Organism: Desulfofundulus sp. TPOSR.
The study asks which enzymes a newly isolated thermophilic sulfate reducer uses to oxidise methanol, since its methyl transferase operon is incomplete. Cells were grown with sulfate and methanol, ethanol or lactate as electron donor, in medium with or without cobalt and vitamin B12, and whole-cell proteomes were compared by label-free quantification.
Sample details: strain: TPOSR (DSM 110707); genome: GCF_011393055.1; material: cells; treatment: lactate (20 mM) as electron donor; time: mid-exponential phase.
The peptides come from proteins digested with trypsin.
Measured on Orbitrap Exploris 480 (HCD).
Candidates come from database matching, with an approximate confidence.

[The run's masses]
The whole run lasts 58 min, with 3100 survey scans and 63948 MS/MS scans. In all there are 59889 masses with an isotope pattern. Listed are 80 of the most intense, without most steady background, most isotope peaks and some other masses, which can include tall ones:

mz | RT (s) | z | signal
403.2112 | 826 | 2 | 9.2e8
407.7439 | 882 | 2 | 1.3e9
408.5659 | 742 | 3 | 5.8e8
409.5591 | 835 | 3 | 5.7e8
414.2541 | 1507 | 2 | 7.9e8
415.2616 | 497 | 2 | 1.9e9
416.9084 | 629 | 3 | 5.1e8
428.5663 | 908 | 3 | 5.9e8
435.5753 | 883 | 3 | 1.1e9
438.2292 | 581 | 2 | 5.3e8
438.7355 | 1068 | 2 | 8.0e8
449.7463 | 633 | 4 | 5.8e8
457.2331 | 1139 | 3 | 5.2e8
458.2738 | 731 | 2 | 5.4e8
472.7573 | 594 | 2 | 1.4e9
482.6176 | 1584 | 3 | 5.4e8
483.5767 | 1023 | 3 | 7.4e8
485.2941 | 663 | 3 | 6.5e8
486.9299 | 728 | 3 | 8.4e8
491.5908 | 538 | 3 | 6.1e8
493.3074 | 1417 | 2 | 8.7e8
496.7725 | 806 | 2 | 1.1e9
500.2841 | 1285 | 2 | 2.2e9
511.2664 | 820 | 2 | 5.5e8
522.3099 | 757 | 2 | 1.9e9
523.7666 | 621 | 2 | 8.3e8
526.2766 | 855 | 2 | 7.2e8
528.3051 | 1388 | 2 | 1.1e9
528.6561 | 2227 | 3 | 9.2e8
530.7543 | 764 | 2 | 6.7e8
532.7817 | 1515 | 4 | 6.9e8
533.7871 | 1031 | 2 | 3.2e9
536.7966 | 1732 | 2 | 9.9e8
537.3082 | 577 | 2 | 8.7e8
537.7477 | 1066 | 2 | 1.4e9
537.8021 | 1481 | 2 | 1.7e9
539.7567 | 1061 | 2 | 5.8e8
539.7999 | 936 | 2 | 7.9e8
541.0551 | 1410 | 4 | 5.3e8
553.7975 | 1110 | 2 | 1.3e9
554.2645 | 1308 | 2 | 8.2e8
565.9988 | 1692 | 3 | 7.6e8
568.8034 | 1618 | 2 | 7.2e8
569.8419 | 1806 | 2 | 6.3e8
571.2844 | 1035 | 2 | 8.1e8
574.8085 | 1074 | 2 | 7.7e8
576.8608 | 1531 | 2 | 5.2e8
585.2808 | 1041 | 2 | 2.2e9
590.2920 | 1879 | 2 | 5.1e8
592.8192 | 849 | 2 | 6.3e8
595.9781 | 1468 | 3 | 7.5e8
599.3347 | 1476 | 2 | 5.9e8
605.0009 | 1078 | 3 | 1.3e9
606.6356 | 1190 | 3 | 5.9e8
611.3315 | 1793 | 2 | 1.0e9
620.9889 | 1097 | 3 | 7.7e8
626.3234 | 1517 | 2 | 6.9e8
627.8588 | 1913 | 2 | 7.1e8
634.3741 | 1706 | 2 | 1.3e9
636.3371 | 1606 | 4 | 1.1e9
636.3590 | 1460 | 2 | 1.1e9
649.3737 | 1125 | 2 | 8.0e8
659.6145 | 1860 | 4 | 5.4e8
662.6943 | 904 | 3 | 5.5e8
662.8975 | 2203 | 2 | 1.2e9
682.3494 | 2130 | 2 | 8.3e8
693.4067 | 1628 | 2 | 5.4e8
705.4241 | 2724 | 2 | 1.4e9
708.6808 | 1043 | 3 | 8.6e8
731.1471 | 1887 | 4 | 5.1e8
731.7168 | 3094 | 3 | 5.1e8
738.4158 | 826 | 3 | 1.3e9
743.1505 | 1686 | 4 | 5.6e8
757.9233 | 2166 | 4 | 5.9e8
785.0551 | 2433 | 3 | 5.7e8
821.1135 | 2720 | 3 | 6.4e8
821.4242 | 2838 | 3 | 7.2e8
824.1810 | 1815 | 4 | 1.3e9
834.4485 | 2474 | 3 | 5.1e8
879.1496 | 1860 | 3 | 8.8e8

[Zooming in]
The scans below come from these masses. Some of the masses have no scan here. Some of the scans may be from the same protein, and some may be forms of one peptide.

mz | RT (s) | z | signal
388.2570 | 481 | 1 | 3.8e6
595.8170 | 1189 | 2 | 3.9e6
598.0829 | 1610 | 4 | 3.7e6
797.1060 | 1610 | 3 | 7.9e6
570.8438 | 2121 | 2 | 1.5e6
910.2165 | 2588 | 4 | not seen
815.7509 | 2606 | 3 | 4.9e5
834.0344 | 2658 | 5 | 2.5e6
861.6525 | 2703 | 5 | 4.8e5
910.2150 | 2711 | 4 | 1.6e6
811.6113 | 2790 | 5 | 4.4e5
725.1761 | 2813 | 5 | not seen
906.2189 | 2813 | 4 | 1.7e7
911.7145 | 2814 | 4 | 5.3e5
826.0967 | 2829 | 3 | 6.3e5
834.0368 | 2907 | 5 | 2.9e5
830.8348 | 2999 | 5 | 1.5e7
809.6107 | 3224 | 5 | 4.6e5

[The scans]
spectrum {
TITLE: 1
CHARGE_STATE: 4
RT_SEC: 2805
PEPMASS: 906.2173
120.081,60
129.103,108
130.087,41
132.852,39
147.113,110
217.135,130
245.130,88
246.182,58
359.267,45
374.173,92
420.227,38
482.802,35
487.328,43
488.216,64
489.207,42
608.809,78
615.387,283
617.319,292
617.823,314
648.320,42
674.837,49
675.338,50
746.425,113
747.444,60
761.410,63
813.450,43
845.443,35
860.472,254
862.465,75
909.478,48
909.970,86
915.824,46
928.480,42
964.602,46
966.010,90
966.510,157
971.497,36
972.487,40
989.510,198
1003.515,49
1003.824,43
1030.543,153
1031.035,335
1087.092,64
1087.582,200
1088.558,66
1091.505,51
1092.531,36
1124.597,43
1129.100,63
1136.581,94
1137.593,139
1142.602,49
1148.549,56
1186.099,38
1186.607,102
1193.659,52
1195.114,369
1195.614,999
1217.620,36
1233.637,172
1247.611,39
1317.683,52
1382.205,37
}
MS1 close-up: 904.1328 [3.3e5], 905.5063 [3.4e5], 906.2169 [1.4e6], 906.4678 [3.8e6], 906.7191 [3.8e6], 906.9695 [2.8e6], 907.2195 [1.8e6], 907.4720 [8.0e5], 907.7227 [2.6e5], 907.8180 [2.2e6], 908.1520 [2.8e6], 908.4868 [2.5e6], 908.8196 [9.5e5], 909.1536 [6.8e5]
Marked peaks: 147.113 y1; 246.182 y2; 359.267 y3; 487.328 y4; 615.387 y6; 746.425 y7; 860.472 y8; 989.510 y9; 1136.581 y10; 1233.637 y11; 617.319 y11²⁺; 420.227 b4; 648.320 b6; 761.410 b7; 862.465 b8; 1148.549 b11; 1247.611 b12; 674.837 b13²⁺; 909.478 b17²⁺; 966.010 b18²⁺; 1030.543 b19²⁺; 1087.092 b20²⁺; 1137.593 b21²⁺; 1195.114 b22²⁺; 129.103 y1-H2O; 130.087 y1-NH3; 971.497 y9-H2O; 972.487 y9-NH3; 608.809 y11-NH3²⁺; 1129.100 b21-NH3²⁺; 1186.099 b22-H2O²⁺; 1186.607 b22-NH3²⁺; 217.135 int. PF-CO; 245.130 int. PF; 374.173 int. PFE; 488.216 int. PFEN; 120.081 imm F; 617.823 y11²⁺ iso1; 675.338 b13²⁺ iso1; 966.510 b18²⁺ iso1; 1031.035 b19²⁺ iso1; 1195.614 b22²⁺ iso1
Candidate: KFGSPMITNDGVTIAREIELTDPFENMGAQLVK
P(correct): 0.99
From: Chaperonin GroEL (groEL, A0A1M6E6S5, Desulfofundulus thermosubterraneus)

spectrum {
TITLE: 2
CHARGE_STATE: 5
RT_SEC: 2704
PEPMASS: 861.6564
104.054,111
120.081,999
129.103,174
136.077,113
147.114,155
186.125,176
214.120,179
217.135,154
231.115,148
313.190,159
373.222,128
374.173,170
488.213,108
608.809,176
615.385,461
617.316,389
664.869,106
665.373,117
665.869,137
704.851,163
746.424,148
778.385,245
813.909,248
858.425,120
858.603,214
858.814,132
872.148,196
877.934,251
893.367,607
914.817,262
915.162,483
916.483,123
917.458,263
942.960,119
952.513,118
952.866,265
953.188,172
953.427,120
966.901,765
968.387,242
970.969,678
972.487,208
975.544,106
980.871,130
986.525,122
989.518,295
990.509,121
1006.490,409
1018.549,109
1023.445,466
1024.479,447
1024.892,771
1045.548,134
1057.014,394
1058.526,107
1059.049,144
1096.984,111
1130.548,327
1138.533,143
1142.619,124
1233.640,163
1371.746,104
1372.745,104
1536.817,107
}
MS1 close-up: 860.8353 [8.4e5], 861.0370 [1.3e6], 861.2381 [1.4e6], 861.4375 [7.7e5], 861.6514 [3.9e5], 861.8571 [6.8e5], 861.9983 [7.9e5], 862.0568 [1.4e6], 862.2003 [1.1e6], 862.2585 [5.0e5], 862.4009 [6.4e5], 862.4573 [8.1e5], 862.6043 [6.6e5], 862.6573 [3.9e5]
Against scan 1, this peptide measures about 682.41 Da heavier. Recurring here: scan 1's y1, y6, y7, y9, y11 and y11²⁺. Moved by the same mass, divided by the ion's charge: scan 1's b19²⁺ to 1371.746 (b25²⁺ here).
Marked peaks: 147.114 y1; 615.385 y6; 746.424 y7; 989.518 y9; 1233.640 y11; 617.316 y11²⁺; 1045.548 y18²⁺; 214.120 b2; 313.190 b3; 665.869 b12²⁺; 1371.746 b25²⁺; 914.817 b25³⁺; 952.513 b26³⁺; 129.103 y1-H2O; 972.487 y9-NH3; 608.809 y11-NH3²⁺; 186.125 a2; 374.173 int. PFE; 104.054 imm M; 120.081 imm F
Candidate: NVVLEKKFGSPMITNDGVTIAREIELTDPFENMGAQLVK
P(correct): 0.90
From: Chaperonin GroEL (groEL, A0A1M6E6S5, Desulfofundulus thermosubterraneus)

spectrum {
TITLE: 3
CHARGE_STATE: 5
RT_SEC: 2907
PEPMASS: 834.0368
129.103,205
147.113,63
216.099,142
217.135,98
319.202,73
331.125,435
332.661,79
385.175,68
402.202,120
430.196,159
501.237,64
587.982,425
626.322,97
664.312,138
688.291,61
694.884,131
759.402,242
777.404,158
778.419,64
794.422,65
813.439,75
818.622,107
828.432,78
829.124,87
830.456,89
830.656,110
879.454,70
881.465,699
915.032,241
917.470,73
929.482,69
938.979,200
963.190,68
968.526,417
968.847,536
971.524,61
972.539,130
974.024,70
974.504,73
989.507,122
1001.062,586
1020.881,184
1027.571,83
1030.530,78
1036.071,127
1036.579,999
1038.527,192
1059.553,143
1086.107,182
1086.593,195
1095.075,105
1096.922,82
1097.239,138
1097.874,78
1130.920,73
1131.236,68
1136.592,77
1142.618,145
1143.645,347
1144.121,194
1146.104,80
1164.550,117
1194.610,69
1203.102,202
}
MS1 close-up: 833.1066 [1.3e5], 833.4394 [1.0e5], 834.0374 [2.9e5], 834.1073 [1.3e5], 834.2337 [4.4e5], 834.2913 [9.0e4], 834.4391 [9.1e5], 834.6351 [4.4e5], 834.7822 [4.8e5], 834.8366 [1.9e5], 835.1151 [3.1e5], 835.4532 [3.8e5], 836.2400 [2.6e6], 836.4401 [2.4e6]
Marked peaks: 147.113 y1; 319.202 y3; 694.884 y13²⁺; 759.402 y14²⁺; 881.465 y16²⁺; 587.982 y16³⁺; 938.979 y17²⁺; 626.322 y17³⁺; 989.507 y18²⁺; 778.419 y21³⁺; 968.526 y26³⁺; 664.312 b6; 332.661 b6²⁺; 777.404 b7; 1164.550 b11; 917.470 b17²⁺; 1038.527 b19²⁺; 1095.075 b20²⁺; 1203.102 b22²⁺; 129.103 y1-H2O; 1136.592 b21-H2O²⁺; 1194.610 b22-NH3²⁺; 331.125 int. TND
Candidate: KFGSPM[Oxidation]ITNDGVTIAREIELTDPFENMGAQLVKEVATK
P(correct): 0.90
From: Chaperonin GroEL (groEL, A0A1M6E6S5, Desulfofundulus thermosubterraneus)

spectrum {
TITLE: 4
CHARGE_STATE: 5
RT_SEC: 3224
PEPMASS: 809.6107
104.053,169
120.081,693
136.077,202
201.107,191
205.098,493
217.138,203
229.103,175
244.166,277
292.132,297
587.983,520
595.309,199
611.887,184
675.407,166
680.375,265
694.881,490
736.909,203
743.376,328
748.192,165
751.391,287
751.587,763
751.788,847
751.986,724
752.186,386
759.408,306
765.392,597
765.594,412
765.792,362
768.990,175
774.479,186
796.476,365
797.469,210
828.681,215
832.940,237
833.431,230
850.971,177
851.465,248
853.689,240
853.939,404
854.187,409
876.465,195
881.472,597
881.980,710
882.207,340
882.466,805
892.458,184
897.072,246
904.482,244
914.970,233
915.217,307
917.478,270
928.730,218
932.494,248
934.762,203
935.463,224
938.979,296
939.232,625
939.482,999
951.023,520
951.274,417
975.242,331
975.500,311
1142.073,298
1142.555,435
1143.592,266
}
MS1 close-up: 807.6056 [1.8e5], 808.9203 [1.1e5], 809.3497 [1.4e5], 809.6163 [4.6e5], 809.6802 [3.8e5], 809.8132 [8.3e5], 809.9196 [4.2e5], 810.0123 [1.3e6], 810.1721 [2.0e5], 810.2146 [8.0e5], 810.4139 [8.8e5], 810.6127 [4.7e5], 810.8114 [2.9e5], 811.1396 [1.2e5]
Marked peaks: 675.407 y6; 774.479 y7; 694.881 y13²⁺; 759.408 y14²⁺; 832.940 y15²⁺; 881.472 y16²⁺; 587.983 y16³⁺; 938.979 y17²⁺; 751.391 y34⁵⁺; 205.098 b2; 292.132 b3; 1142.073 b21²⁺; 104.053 imm M; 120.081 imm F; 751.587 y34⁵⁺ iso1; 751.788 y34⁵⁺ iso2; 751.986 y34⁵⁺ iso3; 881.980 y16²⁺ iso1
Candidate: FGSPMITNDGVTIAREIELTDPFENMGAQLVKEVATK, carrying a sodium ion in place of a proton (+21.982 Da) at an undetermined site
P(correct): 0.40
Could also be: none of these (0.60)
From: Chaperonin GroEL (groEL, A0A1M6E6S5, Desulfofundulus thermosubterraneus), if the peptide is right

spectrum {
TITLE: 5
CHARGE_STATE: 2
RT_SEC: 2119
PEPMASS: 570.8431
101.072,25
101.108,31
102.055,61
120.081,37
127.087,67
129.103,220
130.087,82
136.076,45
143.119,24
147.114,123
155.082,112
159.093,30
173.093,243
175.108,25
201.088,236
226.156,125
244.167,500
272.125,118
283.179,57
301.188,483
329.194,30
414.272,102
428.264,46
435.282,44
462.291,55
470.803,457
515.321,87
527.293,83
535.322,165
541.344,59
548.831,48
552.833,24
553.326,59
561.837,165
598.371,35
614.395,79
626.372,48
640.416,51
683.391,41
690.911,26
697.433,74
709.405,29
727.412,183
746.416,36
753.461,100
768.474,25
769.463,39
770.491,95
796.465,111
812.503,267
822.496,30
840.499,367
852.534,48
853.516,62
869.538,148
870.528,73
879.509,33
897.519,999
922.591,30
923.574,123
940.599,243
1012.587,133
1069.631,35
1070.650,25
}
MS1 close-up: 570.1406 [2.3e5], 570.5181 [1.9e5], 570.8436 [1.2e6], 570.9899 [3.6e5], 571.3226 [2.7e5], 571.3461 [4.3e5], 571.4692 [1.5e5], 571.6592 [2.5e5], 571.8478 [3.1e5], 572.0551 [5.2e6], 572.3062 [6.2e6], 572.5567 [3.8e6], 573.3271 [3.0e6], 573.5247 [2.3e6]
Marked peaks: 147.114 y1; 244.167 y2; 301.188 y3; 414.272 y4; 515.321 y5; 614.395 y6; 770.491 y7; 435.282 y8²⁺; 940.599 y9; 470.803 y9²⁺; 1069.631 y10; 535.322 y10²⁺; 201.088 b2; 272.125 b3; 527.293 b5; 727.412 b7; 840.499 b8; 897.519 b9; 129.103 y1-H2O; 130.087 y1-NH3; 226.156 y2-H2O; 283.179 y3-H2O; 753.461 y7-NH3; 852.534 y8-NH3; 922.591 y9-H2O; 923.574 y9-NH3; 462.291 y9-NH3²⁺; 709.405 b7-H2O; 879.509 b9-H2O; 173.093 a2; 812.503 a8; 561.837 p-H2O²⁺; 127.087 int. GP-CO; 155.082 int. GP; 101.108 imm K; 102.055 imm E
Candidate: AEAVRVTLGPK
P(correct): 0.99
From: Chaperonin GroEL (groEL, A0A1M6E6S5, Desulfofundulus thermosubterraneus)

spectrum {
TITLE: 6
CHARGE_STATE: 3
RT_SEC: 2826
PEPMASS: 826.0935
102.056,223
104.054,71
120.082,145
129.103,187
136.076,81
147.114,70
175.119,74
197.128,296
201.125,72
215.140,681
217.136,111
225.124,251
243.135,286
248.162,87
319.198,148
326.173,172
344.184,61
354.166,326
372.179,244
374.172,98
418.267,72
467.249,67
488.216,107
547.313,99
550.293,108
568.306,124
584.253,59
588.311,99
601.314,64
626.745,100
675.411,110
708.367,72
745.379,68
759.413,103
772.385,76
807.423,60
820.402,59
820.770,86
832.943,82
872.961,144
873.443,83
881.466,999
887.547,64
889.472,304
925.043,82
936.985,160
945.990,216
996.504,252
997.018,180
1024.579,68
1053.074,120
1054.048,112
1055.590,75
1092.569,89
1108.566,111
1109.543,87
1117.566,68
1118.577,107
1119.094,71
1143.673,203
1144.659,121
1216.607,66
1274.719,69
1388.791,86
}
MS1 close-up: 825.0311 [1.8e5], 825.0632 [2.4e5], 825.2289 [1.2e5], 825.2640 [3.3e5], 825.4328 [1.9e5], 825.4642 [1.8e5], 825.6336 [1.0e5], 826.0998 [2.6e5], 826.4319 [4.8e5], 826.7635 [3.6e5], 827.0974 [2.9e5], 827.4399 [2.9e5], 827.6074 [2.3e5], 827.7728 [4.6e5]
Marked peaks: none made
Candidate: none found

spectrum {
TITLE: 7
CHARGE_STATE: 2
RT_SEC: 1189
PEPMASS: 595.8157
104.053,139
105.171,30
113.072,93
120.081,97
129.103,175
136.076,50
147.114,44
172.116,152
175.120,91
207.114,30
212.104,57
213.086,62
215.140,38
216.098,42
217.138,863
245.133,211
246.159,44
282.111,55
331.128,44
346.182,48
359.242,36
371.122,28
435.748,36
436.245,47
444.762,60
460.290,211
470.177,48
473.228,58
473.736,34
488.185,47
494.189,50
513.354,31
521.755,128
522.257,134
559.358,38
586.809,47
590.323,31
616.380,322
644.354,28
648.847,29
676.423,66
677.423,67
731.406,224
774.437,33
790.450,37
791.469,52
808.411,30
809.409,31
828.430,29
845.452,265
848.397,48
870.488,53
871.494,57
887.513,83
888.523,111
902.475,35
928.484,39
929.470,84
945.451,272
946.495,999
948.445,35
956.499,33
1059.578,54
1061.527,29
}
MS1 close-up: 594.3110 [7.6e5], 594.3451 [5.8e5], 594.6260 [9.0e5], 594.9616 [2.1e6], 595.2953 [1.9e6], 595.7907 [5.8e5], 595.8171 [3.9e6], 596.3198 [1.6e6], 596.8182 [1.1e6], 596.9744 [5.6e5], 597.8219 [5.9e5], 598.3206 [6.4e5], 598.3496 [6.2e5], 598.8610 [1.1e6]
Marked peaks: 175.120 y1; 246.159 y2; 359.242 y3; 460.290 y4; 559.358 y5; 616.380 y6; 731.406 y7; 845.452 y8; 946.495 y9; 1059.578 y10; 245.133 b2; 346.182 b3; 828.430 y8-NH3; 928.484 y9-H2O; 929.470 y9-NH3; 217.138 a2; 586.809 p-H2O²⁺; 215.140 int. IT; 216.098 int. TN; 331.128 int. TND; 104.053 imm M
Candidate: MITNDGVTIAR
P(correct): 0.99
From: Chaperonin GroEL (groEL, A0A1M6E6S5, Desulfofundulus thermosubterraneus)

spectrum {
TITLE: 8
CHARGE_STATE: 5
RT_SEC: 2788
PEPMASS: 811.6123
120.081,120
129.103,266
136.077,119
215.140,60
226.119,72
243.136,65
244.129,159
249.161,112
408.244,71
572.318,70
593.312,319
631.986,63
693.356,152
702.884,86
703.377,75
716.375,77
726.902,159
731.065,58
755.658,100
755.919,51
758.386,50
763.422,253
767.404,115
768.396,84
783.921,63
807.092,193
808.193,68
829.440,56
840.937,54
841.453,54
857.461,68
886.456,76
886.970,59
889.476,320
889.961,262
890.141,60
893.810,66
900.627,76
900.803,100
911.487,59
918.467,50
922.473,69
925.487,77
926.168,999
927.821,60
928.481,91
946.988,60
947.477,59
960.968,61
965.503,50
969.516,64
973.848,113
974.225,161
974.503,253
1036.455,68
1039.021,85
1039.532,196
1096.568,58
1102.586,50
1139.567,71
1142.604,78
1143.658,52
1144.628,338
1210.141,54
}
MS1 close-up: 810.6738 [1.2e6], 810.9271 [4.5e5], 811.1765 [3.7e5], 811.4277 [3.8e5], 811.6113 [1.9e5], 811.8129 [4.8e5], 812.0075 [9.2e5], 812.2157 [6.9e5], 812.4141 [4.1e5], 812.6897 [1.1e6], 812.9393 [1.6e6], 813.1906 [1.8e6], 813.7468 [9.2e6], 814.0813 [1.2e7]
Marked peaks: 1143.658 y11; 702.884 y13²⁺; 767.404 y14²⁺; 840.937 y15²⁺; 889.476 y16²⁺; 593.312 y16³⁺; 946.988 y17²⁺; 973.848 y26³⁺; 1036.455 b10; 129.103 y1-H2O; 758.386 y14-H2O²⁺; 808.193 p-NH3⁵⁺; 120.081 imm F
Candidate: FGSPM[Oxidation]ITNDGVTIAREIELTDPFENM[Oxidation]GAQLVKEVATK
P(correct): 0.60
Could also be: none of these (0.40)
From: Chaperonin GroEL (groEL, A0A1M6E6S5, Desulfofundulus thermosubterraneus), if the peptide is right

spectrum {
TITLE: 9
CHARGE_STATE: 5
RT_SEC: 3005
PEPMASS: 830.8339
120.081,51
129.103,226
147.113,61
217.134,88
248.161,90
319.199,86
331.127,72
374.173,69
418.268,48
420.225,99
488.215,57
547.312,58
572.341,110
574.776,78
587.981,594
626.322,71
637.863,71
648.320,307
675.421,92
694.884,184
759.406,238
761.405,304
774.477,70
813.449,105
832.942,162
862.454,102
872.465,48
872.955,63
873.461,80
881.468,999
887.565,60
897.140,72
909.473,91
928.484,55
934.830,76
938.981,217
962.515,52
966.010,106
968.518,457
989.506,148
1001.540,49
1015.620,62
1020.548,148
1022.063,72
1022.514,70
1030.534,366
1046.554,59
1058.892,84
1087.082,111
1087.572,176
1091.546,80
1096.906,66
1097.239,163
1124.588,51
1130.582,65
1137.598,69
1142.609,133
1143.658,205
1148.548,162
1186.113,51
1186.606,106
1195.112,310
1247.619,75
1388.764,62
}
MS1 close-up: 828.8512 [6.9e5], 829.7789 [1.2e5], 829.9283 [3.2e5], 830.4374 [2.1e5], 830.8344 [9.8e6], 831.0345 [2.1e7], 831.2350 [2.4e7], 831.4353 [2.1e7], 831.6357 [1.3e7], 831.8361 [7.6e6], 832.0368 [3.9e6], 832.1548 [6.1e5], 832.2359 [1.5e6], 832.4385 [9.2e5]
Against scan 3, the neutral mass is about 16.01 Da lighter. Recurring here: that scan's y13²⁺, y14²⁺, y16²⁺, y16³⁺, y17²⁺, y17³⁺, y18²⁺ and y26³⁺. Moved by the same mass, divided by the ion's charge: that scan's b7 to 761.405, b11 to 1148.548, b17²⁺ to 909.473, b19²⁺ to 1030.534, b20²⁺ to 1087.082.
Marked peaks: 147.113 y1; 248.161 y2; 319.199 y3; 418.268 y4; 547.312 y5; 774.477 y7; 887.565 y8; 1015.620 y9; 572.341 y11²⁺; 637.863 y12²⁺; 1388.764 y13; 694.884 y13²⁺; 759.406 y14²⁺; 832.942 y15²⁺; 881.468 y16²⁺; 587.981 y16³⁺; 938.981 y17²⁺; 626.322 y17³⁺; 989.506 y18²⁺; 873.461 y23³⁺; 897.140 y24³⁺; 934.830 y25³⁺; 968.518 y26³⁺; 1001.540 y27³⁺; 1020.548 y28³⁺; 1058.892 y29³⁺; 1096.906 y30³⁺; 1130.582 y31³⁺; 420.225 b4; 648.320 b6; 761.405 b7; 862.454 b8; 1148.548 b11; 574.776 b11²⁺; 1247.619 b12; 909.473 b17²⁺; 966.010 b18²⁺; 1030.534 b19²⁺; 1087.082 b20²⁺; 1137.598 b21²⁺; 1195.112 b22²⁺; 129.103 y1-H2O; 872.465 y16-H2O²⁺; 872.955 y16-NH3²⁺; 1186.113 b22-H2O²⁺; 1186.606 b22-NH3²⁺; 331.127 int. TND; 374.173 int. PFE; 488.215 int. PFEN; 120.081 imm F; 1097.239 y30³⁺ iso1
Candidate: KFGSPMITNDGVTIAREIELTDPFENMGAQLVKEVATK
P(correct): 0.99
From: Chaperonin GroEL (groEL, A0A1M6E6S5, Desulfofundulus thermosubterraneus)

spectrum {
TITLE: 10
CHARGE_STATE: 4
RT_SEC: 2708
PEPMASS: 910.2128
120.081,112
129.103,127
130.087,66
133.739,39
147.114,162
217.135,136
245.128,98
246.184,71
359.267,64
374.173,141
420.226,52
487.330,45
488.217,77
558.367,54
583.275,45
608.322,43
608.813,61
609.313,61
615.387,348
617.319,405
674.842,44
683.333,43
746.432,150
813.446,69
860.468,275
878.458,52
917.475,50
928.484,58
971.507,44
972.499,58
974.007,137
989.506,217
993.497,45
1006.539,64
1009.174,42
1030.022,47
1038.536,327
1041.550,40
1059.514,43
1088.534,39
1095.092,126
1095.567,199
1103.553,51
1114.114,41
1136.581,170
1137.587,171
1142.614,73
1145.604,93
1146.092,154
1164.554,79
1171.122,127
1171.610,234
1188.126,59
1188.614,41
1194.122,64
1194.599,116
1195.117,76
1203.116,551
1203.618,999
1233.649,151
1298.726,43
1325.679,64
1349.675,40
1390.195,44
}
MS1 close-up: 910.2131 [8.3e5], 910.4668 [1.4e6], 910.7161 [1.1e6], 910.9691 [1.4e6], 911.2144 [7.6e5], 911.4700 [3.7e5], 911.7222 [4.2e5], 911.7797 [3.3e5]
Against scan 1, this peptide measures about 15.98 Da heavier. The peaks in common include that scan's y4, y6, y7, y8, y9, y10, y11 and y11²⁺. Shifted by that mass, divided by the ion's charge: that scan's b8 to 878.458, b11 to 1164.554, b17²⁺ to 917.475, b18²⁺ to 974.007, b19²⁺ to 1038.536.
Marked peaks: 147.114 y1; 246.184 y2; 359.267 y3; 487.330 y4; 558.367 y5; 615.387 y6; 746.432 y7; 860.468 y8; 989.506 y9; 1136.581 y10; 1233.649 y11; 617.319 y11²⁺; 674.842 y12²⁺; 1137.587 y20²⁺; 1188.126 y21²⁺; 420.226 b4; 878.458 b8; 1164.554 b11; 917.475 b17²⁺; 974.007 b18²⁺; 1038.536 b19²⁺; 1095.092 b20²⁺; 1145.604 b21²⁺; 1203.116 b22²⁺; 129.103 y1-H2O; 130.087 y1-NH3; 971.507 y9-H2O; 972.499 y9-NH3; 608.322 y11-H2O²⁺; 608.813 y11-NH3²⁺; 1030.022 b19-NH3²⁺; 1194.122 b22-H2O²⁺; 1194.599 b22-NH3²⁺; 374.173 int. PFE; 488.217 int. PFEN; 120.081 imm F; 609.313 y11-NH3²⁺ iso1; 1203.618 b22²⁺ iso1
Candidate: KFGSPM[Oxidation]ITNDGVTIAREIELTDPFENMGAQLVK
P(correct): 0.99
From: Chaperonin GroEL (groEL, A0A1M6E6S5, Desulfofundulus thermosubterraneus)

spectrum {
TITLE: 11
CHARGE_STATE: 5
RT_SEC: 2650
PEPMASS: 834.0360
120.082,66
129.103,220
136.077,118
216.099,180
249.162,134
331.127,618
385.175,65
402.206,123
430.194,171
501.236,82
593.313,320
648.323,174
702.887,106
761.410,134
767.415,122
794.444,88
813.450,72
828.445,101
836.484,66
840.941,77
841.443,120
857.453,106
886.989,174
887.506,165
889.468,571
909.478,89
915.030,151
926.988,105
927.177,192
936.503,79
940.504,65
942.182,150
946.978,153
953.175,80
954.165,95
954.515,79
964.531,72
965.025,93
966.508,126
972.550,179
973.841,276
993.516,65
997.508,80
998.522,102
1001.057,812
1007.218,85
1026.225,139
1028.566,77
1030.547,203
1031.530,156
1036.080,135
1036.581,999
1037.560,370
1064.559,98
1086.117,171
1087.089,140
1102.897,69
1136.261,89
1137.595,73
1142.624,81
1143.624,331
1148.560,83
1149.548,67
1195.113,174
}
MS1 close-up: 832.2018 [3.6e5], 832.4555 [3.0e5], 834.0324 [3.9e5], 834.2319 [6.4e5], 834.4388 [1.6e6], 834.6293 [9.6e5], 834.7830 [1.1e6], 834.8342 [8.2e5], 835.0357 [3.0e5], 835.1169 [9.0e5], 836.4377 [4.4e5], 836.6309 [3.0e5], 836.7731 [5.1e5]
Against scan 9, the neutral mass is about 16.01 Da heavier. Recurring here: scan 9's b6, b7, b11, b17²⁺, b19²⁺, b20²⁺, b21²⁺ and b22²⁺. Shifted by that mass, divided by the ion's charge: that scan's y13²⁺ to 702.887, y14²⁺ to 767.415, y15²⁺ to 840.941, y16²⁺ to 889.468, y16³⁺ to 593.313.
Marked peaks: 702.887 y13²⁺; 767.415 y14²⁺; 840.941 y15²⁺; 889.468 y16²⁺; 593.313 y16³⁺; 946.978 y17²⁺; 997.508 y18²⁺; 973.841 y26³⁺; 648.323 b6; 761.410 b7; 1148.560 b11; 909.478 b17²⁺; 1030.547 b19²⁺; 1087.089 b20²⁺; 1137.595 b21²⁺; 1195.113 b22²⁺; 129.103 y1-H2O; 402.206 b4-H2O; 331.127 int. TND; 120.082 imm F; 841.443 y15²⁺ iso1
Candidate: KFGSPMITNDGVTIAREIELTDPFENM[Oxidation]GAQLVKEVATK
P(correct): 0.90
From: Chaperonin GroEL (groEL, A0A1M6E6S5, Desulfofundulus thermosubterraneus)

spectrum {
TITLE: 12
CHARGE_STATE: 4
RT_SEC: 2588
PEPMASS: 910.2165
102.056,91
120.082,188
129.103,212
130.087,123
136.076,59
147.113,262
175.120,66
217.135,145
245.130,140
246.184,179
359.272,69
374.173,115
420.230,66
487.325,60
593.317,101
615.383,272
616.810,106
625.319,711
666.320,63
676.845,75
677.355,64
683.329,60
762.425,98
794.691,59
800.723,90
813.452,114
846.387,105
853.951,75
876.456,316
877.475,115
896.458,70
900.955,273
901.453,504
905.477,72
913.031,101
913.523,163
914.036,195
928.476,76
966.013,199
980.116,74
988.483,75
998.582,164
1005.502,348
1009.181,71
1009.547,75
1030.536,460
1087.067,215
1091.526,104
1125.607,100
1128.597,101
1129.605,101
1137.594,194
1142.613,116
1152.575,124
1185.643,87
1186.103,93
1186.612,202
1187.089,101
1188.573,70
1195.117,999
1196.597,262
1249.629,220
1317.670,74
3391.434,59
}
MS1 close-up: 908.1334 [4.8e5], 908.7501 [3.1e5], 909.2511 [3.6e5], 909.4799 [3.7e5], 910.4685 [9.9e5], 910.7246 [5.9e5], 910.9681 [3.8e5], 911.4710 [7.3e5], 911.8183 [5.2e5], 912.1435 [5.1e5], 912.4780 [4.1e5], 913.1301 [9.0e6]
Same precursor as scan 10, but 2 min earlier. A modification may sit on another residue here, which would move the fragments between the two sites. The peaks in common include that scan's b4, y1, y2, y3, y4 and y6.
Marked peaks: 147.113 y1; 246.184 y2; 359.272 y3; 487.325 y4; 615.383 y6; 762.425 y7; 876.456 y8; 1005.502 y9; 1152.575 y10; 1249.629 y11; 625.319 y11²⁺; 420.230 b4; 1091.526 b10; 966.013 b18²⁺; 1030.536 b19²⁺; 1087.067 b20²⁺; 1137.594 b21²⁺; 1195.117 b22²⁺; 129.103 y1-H2O; 130.087 y1-NH3; 988.483 y9-NH3; 593.317 y11-CH4SO²⁺; 616.810 y11-NH3²⁺; 1187.089 y21-H2O²⁺; 666.320 b13-NH3²⁺; 900.955 b17-NH3²⁺; 1128.597 b21-H2O²⁺; 1186.103 b22-H2O²⁺; 1186.612 b22-NH3²⁺; 217.135 int. PF-CO; 245.130 int. PF; 374.173 int. PFE; 102.056 imm E; 120.082 imm F; 901.453 b17-NH3²⁺ iso1
Candidate: KFGSPMITNDGVTIAREIELTDPFENM[Oxidation]GAQLVK
P(correct): 0.99
From: Chaperonin GroEL (groEL, A0A1M6E6S5, Desulfofundulus thermosubterraneus)

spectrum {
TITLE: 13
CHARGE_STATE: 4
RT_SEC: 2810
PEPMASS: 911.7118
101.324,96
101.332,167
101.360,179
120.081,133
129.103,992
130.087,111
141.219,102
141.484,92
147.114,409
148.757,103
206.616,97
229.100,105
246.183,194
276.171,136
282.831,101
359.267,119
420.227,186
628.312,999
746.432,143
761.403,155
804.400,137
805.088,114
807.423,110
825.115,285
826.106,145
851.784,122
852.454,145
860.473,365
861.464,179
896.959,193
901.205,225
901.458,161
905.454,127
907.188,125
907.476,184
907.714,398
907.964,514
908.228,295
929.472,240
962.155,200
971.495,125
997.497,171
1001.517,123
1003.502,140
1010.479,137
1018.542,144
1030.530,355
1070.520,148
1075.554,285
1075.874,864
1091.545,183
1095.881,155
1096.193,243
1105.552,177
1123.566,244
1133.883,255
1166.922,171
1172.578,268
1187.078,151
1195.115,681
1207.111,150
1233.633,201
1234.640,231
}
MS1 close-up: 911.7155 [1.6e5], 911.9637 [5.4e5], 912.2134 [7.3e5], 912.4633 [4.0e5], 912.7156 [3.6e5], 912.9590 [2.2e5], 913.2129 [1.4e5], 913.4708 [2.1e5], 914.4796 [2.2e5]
Marked peaks: 147.114 y1; 246.183 y2; 359.267 y3; 746.432 y7; 860.473 y8; 628.312 y11²⁺; 851.784 y23³⁺; 1075.554 y29³⁺; 1123.566 y31³⁺; 1172.578 y32³⁺; 276.171 b2; 420.227 b4; 761.403 b7; 1091.545 b10; 1030.530 b19²⁺; 1195.115 b22²⁺; 1010.479 b27³⁺; 1095.881 b30³⁺; 129.103 y1-H2O; 130.087 y1-NH3; 905.454 y16-NH3²⁺; 1234.640 b23-H2O²⁺; 907.188 p-H2O⁴⁺; 120.081 imm F
Candidate: KFGSPMITNDGVTIAREIELTDPFENMGAQLVK + a sodium ion in place of a proton (+21.982 Da) (site open)
P(correct): 0.40
Could also be: none of these (0.60)
From: Chaperonin GroEL (groEL, A0A1M6E6S5, Desulfofundulus thermosubterraneus), if the peptide is right

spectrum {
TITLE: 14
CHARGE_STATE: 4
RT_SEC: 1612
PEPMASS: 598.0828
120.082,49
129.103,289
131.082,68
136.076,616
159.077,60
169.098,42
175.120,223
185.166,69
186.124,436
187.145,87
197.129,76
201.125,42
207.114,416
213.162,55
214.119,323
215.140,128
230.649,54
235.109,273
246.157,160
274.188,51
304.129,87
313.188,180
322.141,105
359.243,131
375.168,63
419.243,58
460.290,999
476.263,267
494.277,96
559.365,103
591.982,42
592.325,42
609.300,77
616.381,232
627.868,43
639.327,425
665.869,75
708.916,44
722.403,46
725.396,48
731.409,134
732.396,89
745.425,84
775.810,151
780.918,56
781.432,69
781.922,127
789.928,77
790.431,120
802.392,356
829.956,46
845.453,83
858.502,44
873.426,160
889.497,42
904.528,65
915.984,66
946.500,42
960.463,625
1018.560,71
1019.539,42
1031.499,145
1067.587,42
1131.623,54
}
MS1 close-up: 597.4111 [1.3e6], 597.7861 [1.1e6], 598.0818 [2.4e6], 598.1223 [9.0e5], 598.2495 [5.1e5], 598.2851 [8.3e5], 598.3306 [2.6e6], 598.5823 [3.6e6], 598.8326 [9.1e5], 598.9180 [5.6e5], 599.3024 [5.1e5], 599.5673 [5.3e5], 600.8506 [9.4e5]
Compared with scan 7, the neutral mass is about 1198.69 Da heavier. The peaks in common include scan 7's y2, y3, y4, y5, y6, y7, y8 and y9.
Marked peaks: 175.120 y1; 246.157 y2; 359.243 y3; 460.290 y4; 230.649 y4²⁺; 559.365 y5; 616.381 y6; 731.409 y7; 845.453 y8; 946.500 y9; 214.119 b2; 313.188 b3; 665.869 b12²⁺; 722.403 b13²⁺; 829.956 b15²⁺; 591.982 b16³⁺; 915.984 b17²⁺; 186.124 a2; 120.082 imm F
Candidate: NVVLEKKFGSPMITNDGVTIAR
P(correct): 0.99
From: Chaperonin GroEL (groEL, A0A1M6E6S5, Desulfofundulus thermosubterraneus)
Further peaks fit a co-eluting peptide: YASAYYGPFR (2+), giving 235.109 b2; 322.141 b3; 419.243 y3; 476.263 y4; 639.327 y5; 802.392 y6; 873.426 y7; 960.463 y8; 1031.499 y9

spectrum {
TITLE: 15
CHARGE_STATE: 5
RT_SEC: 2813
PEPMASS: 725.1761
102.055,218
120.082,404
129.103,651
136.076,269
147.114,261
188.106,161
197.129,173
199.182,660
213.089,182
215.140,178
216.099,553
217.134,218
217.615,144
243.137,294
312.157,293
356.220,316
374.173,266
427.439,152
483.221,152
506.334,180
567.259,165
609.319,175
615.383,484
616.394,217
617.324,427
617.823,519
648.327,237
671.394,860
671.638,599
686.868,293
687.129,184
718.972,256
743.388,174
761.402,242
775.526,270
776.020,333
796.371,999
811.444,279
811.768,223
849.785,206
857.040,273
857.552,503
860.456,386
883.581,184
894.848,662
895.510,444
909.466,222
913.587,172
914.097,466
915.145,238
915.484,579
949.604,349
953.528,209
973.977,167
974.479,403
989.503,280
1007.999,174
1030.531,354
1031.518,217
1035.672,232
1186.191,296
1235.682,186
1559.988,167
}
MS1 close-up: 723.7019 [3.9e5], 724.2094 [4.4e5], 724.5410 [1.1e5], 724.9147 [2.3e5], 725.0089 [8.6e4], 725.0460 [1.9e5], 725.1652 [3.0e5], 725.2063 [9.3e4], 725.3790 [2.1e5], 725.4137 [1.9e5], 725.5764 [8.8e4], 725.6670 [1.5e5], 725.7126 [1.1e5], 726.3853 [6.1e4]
Same neutral mass as scan 1, in a different charge state and at about the same time. Recurring here: that scan's b7, b17²⁺, b19²⁺, y1, y6, y8, y9 and y11²⁺.
Marked peaks: 147.114 y1; 615.383 y6; 860.456 y8; 989.503 y9; 617.324 y11²⁺; 648.327 b6; 761.402 b7; 909.466 b17²⁺; 1030.531 b19²⁺; 129.103 y1-H2O; 743.388 b7-H2O; 102.055 imm E; 120.082 imm F; 617.823 y11²⁺ iso1
Candidate: KFGSPMITNDGVTIAREIELTDPFENMGAQLVK
P(correct): 0.90
From: Chaperonin GroEL (groEL, A0A1M6E6S5, Desulfofundulus thermosubterraneus)

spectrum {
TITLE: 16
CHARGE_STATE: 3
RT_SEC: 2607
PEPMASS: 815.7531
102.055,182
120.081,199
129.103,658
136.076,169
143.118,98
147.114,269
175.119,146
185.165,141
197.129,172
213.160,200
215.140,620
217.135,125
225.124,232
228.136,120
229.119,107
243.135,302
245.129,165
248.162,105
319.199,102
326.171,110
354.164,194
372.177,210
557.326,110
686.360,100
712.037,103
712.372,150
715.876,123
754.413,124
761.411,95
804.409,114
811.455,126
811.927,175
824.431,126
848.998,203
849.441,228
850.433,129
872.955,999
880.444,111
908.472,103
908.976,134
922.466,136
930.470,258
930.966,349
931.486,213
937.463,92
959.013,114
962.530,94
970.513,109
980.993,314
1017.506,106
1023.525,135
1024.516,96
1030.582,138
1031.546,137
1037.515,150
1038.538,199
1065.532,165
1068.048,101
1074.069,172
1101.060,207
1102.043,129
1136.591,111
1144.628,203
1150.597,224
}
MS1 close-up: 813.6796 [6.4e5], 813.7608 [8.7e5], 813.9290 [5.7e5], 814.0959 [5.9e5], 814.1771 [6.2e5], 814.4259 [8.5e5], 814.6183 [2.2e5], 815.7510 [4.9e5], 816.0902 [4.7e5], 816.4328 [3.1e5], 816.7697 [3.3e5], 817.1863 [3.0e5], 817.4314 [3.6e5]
Marked peaks: 147.114 y1; 248.162 y2; 319.199 y3; 824.431 y15²⁺; 872.955 y16²⁺; 930.470 y17²⁺; 980.993 y18²⁺; 1102.043 y20²⁺; 243.135 b2; 372.177 b3; 129.103 y1-H2O; 225.124 b2-H2O; 354.164 b3-H2O; 102.055 a1; 215.140 a2; 120.081 imm F; 930.966 y17²⁺ iso1
Candidate: EIELTDPFEN[Ammonia-loss]MGAQLVKEVATK
P(correct): 0.20
Could also be: EIELTDPFENMGAQ[Ammonia-loss]LVKEVATK (0.15); none of these (0.65)
The site of the modification is ambiguous.
From: Chaperonin GroEL (groEL, A0A1M6E6S5, Desulfofundulus thermosubterraneus), if the peptide is right

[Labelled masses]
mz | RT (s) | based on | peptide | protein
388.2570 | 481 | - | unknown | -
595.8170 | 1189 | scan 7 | MITNDGVTIAR | groEL
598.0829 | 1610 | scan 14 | NVVLEKKFGSPMITNDGVTIAR | groEL
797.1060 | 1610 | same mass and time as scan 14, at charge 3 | NVVLEKKFGSPMITNDGVTIAR | groEL
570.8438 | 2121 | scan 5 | AEAVRVTLGPK | groEL
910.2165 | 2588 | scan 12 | KFGSPMITNDGVTIAREIELTDPFENM[Oxidation]GAQLVK | groEL
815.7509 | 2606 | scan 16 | EIELTDPFEN[Ammonia-loss]MGAQLVKEVATK (only a guess) | groEL, if the peptide is right
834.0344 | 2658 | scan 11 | KFGSPMITNDGVTIAREIELTDPFENM[Oxidation]GAQLVKEVATK | groEL
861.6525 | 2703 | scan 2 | NVVLEKKFGSPMITNDGVTIAREIELTDPFENMGAQLVK | groEL
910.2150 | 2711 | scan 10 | KFGSPM[Oxidation]ITNDGVTIAREIELTDPFENMGAQLVK | groEL
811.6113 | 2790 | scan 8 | FGSPM[Oxidation]ITNDGVTIAREIELTDPFENM[Oxidation]GAQLVKEVATK (uncertain) | groEL, if the peptide is right
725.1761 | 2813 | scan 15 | KFGSPMITNDGVTIAREIELTDPFENMGAQLVK | groEL
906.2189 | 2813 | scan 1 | KFGSPMITNDGVTIAREIELTDPFENMGAQLVK | groEL
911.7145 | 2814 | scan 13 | KFGSPMITNDGVTIAREIELTDPFENMGAQLVK and a sodium ion in place of a proton (+21.982 Da), position not fixed by the fragments (only a guess) | groEL, if the peptide is right
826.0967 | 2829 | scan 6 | unknown | -
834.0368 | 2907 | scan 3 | KFGSPM[Oxidation]ITNDGVTIAREIELTDPFENMGAQLVKEVATK | groEL
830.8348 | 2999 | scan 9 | KFGSPMITNDGVTIAREIELTDPFENMGAQLVKEVATK | groEL
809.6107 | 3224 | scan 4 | FGSPMITNDGVTIAREIELTDPFENMGAQLVKEVATK + a sodium ion in place of a proton (+21.982 Da) (site open) (only a guess) | groEL, if the peptide is right

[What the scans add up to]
- Scans 1, 2, 3, 5, 7, 9, 10, 11, 12, 14 and 15: 6 peptides of Chaperonin GroEL (groEL, A0A1M6E6S5, Desulfofundulus thermosubterraneus). These scans cover residues 24-34 and 37-80 of its 539 residues. Scans 4, 8, 13 and 16 may belong here too.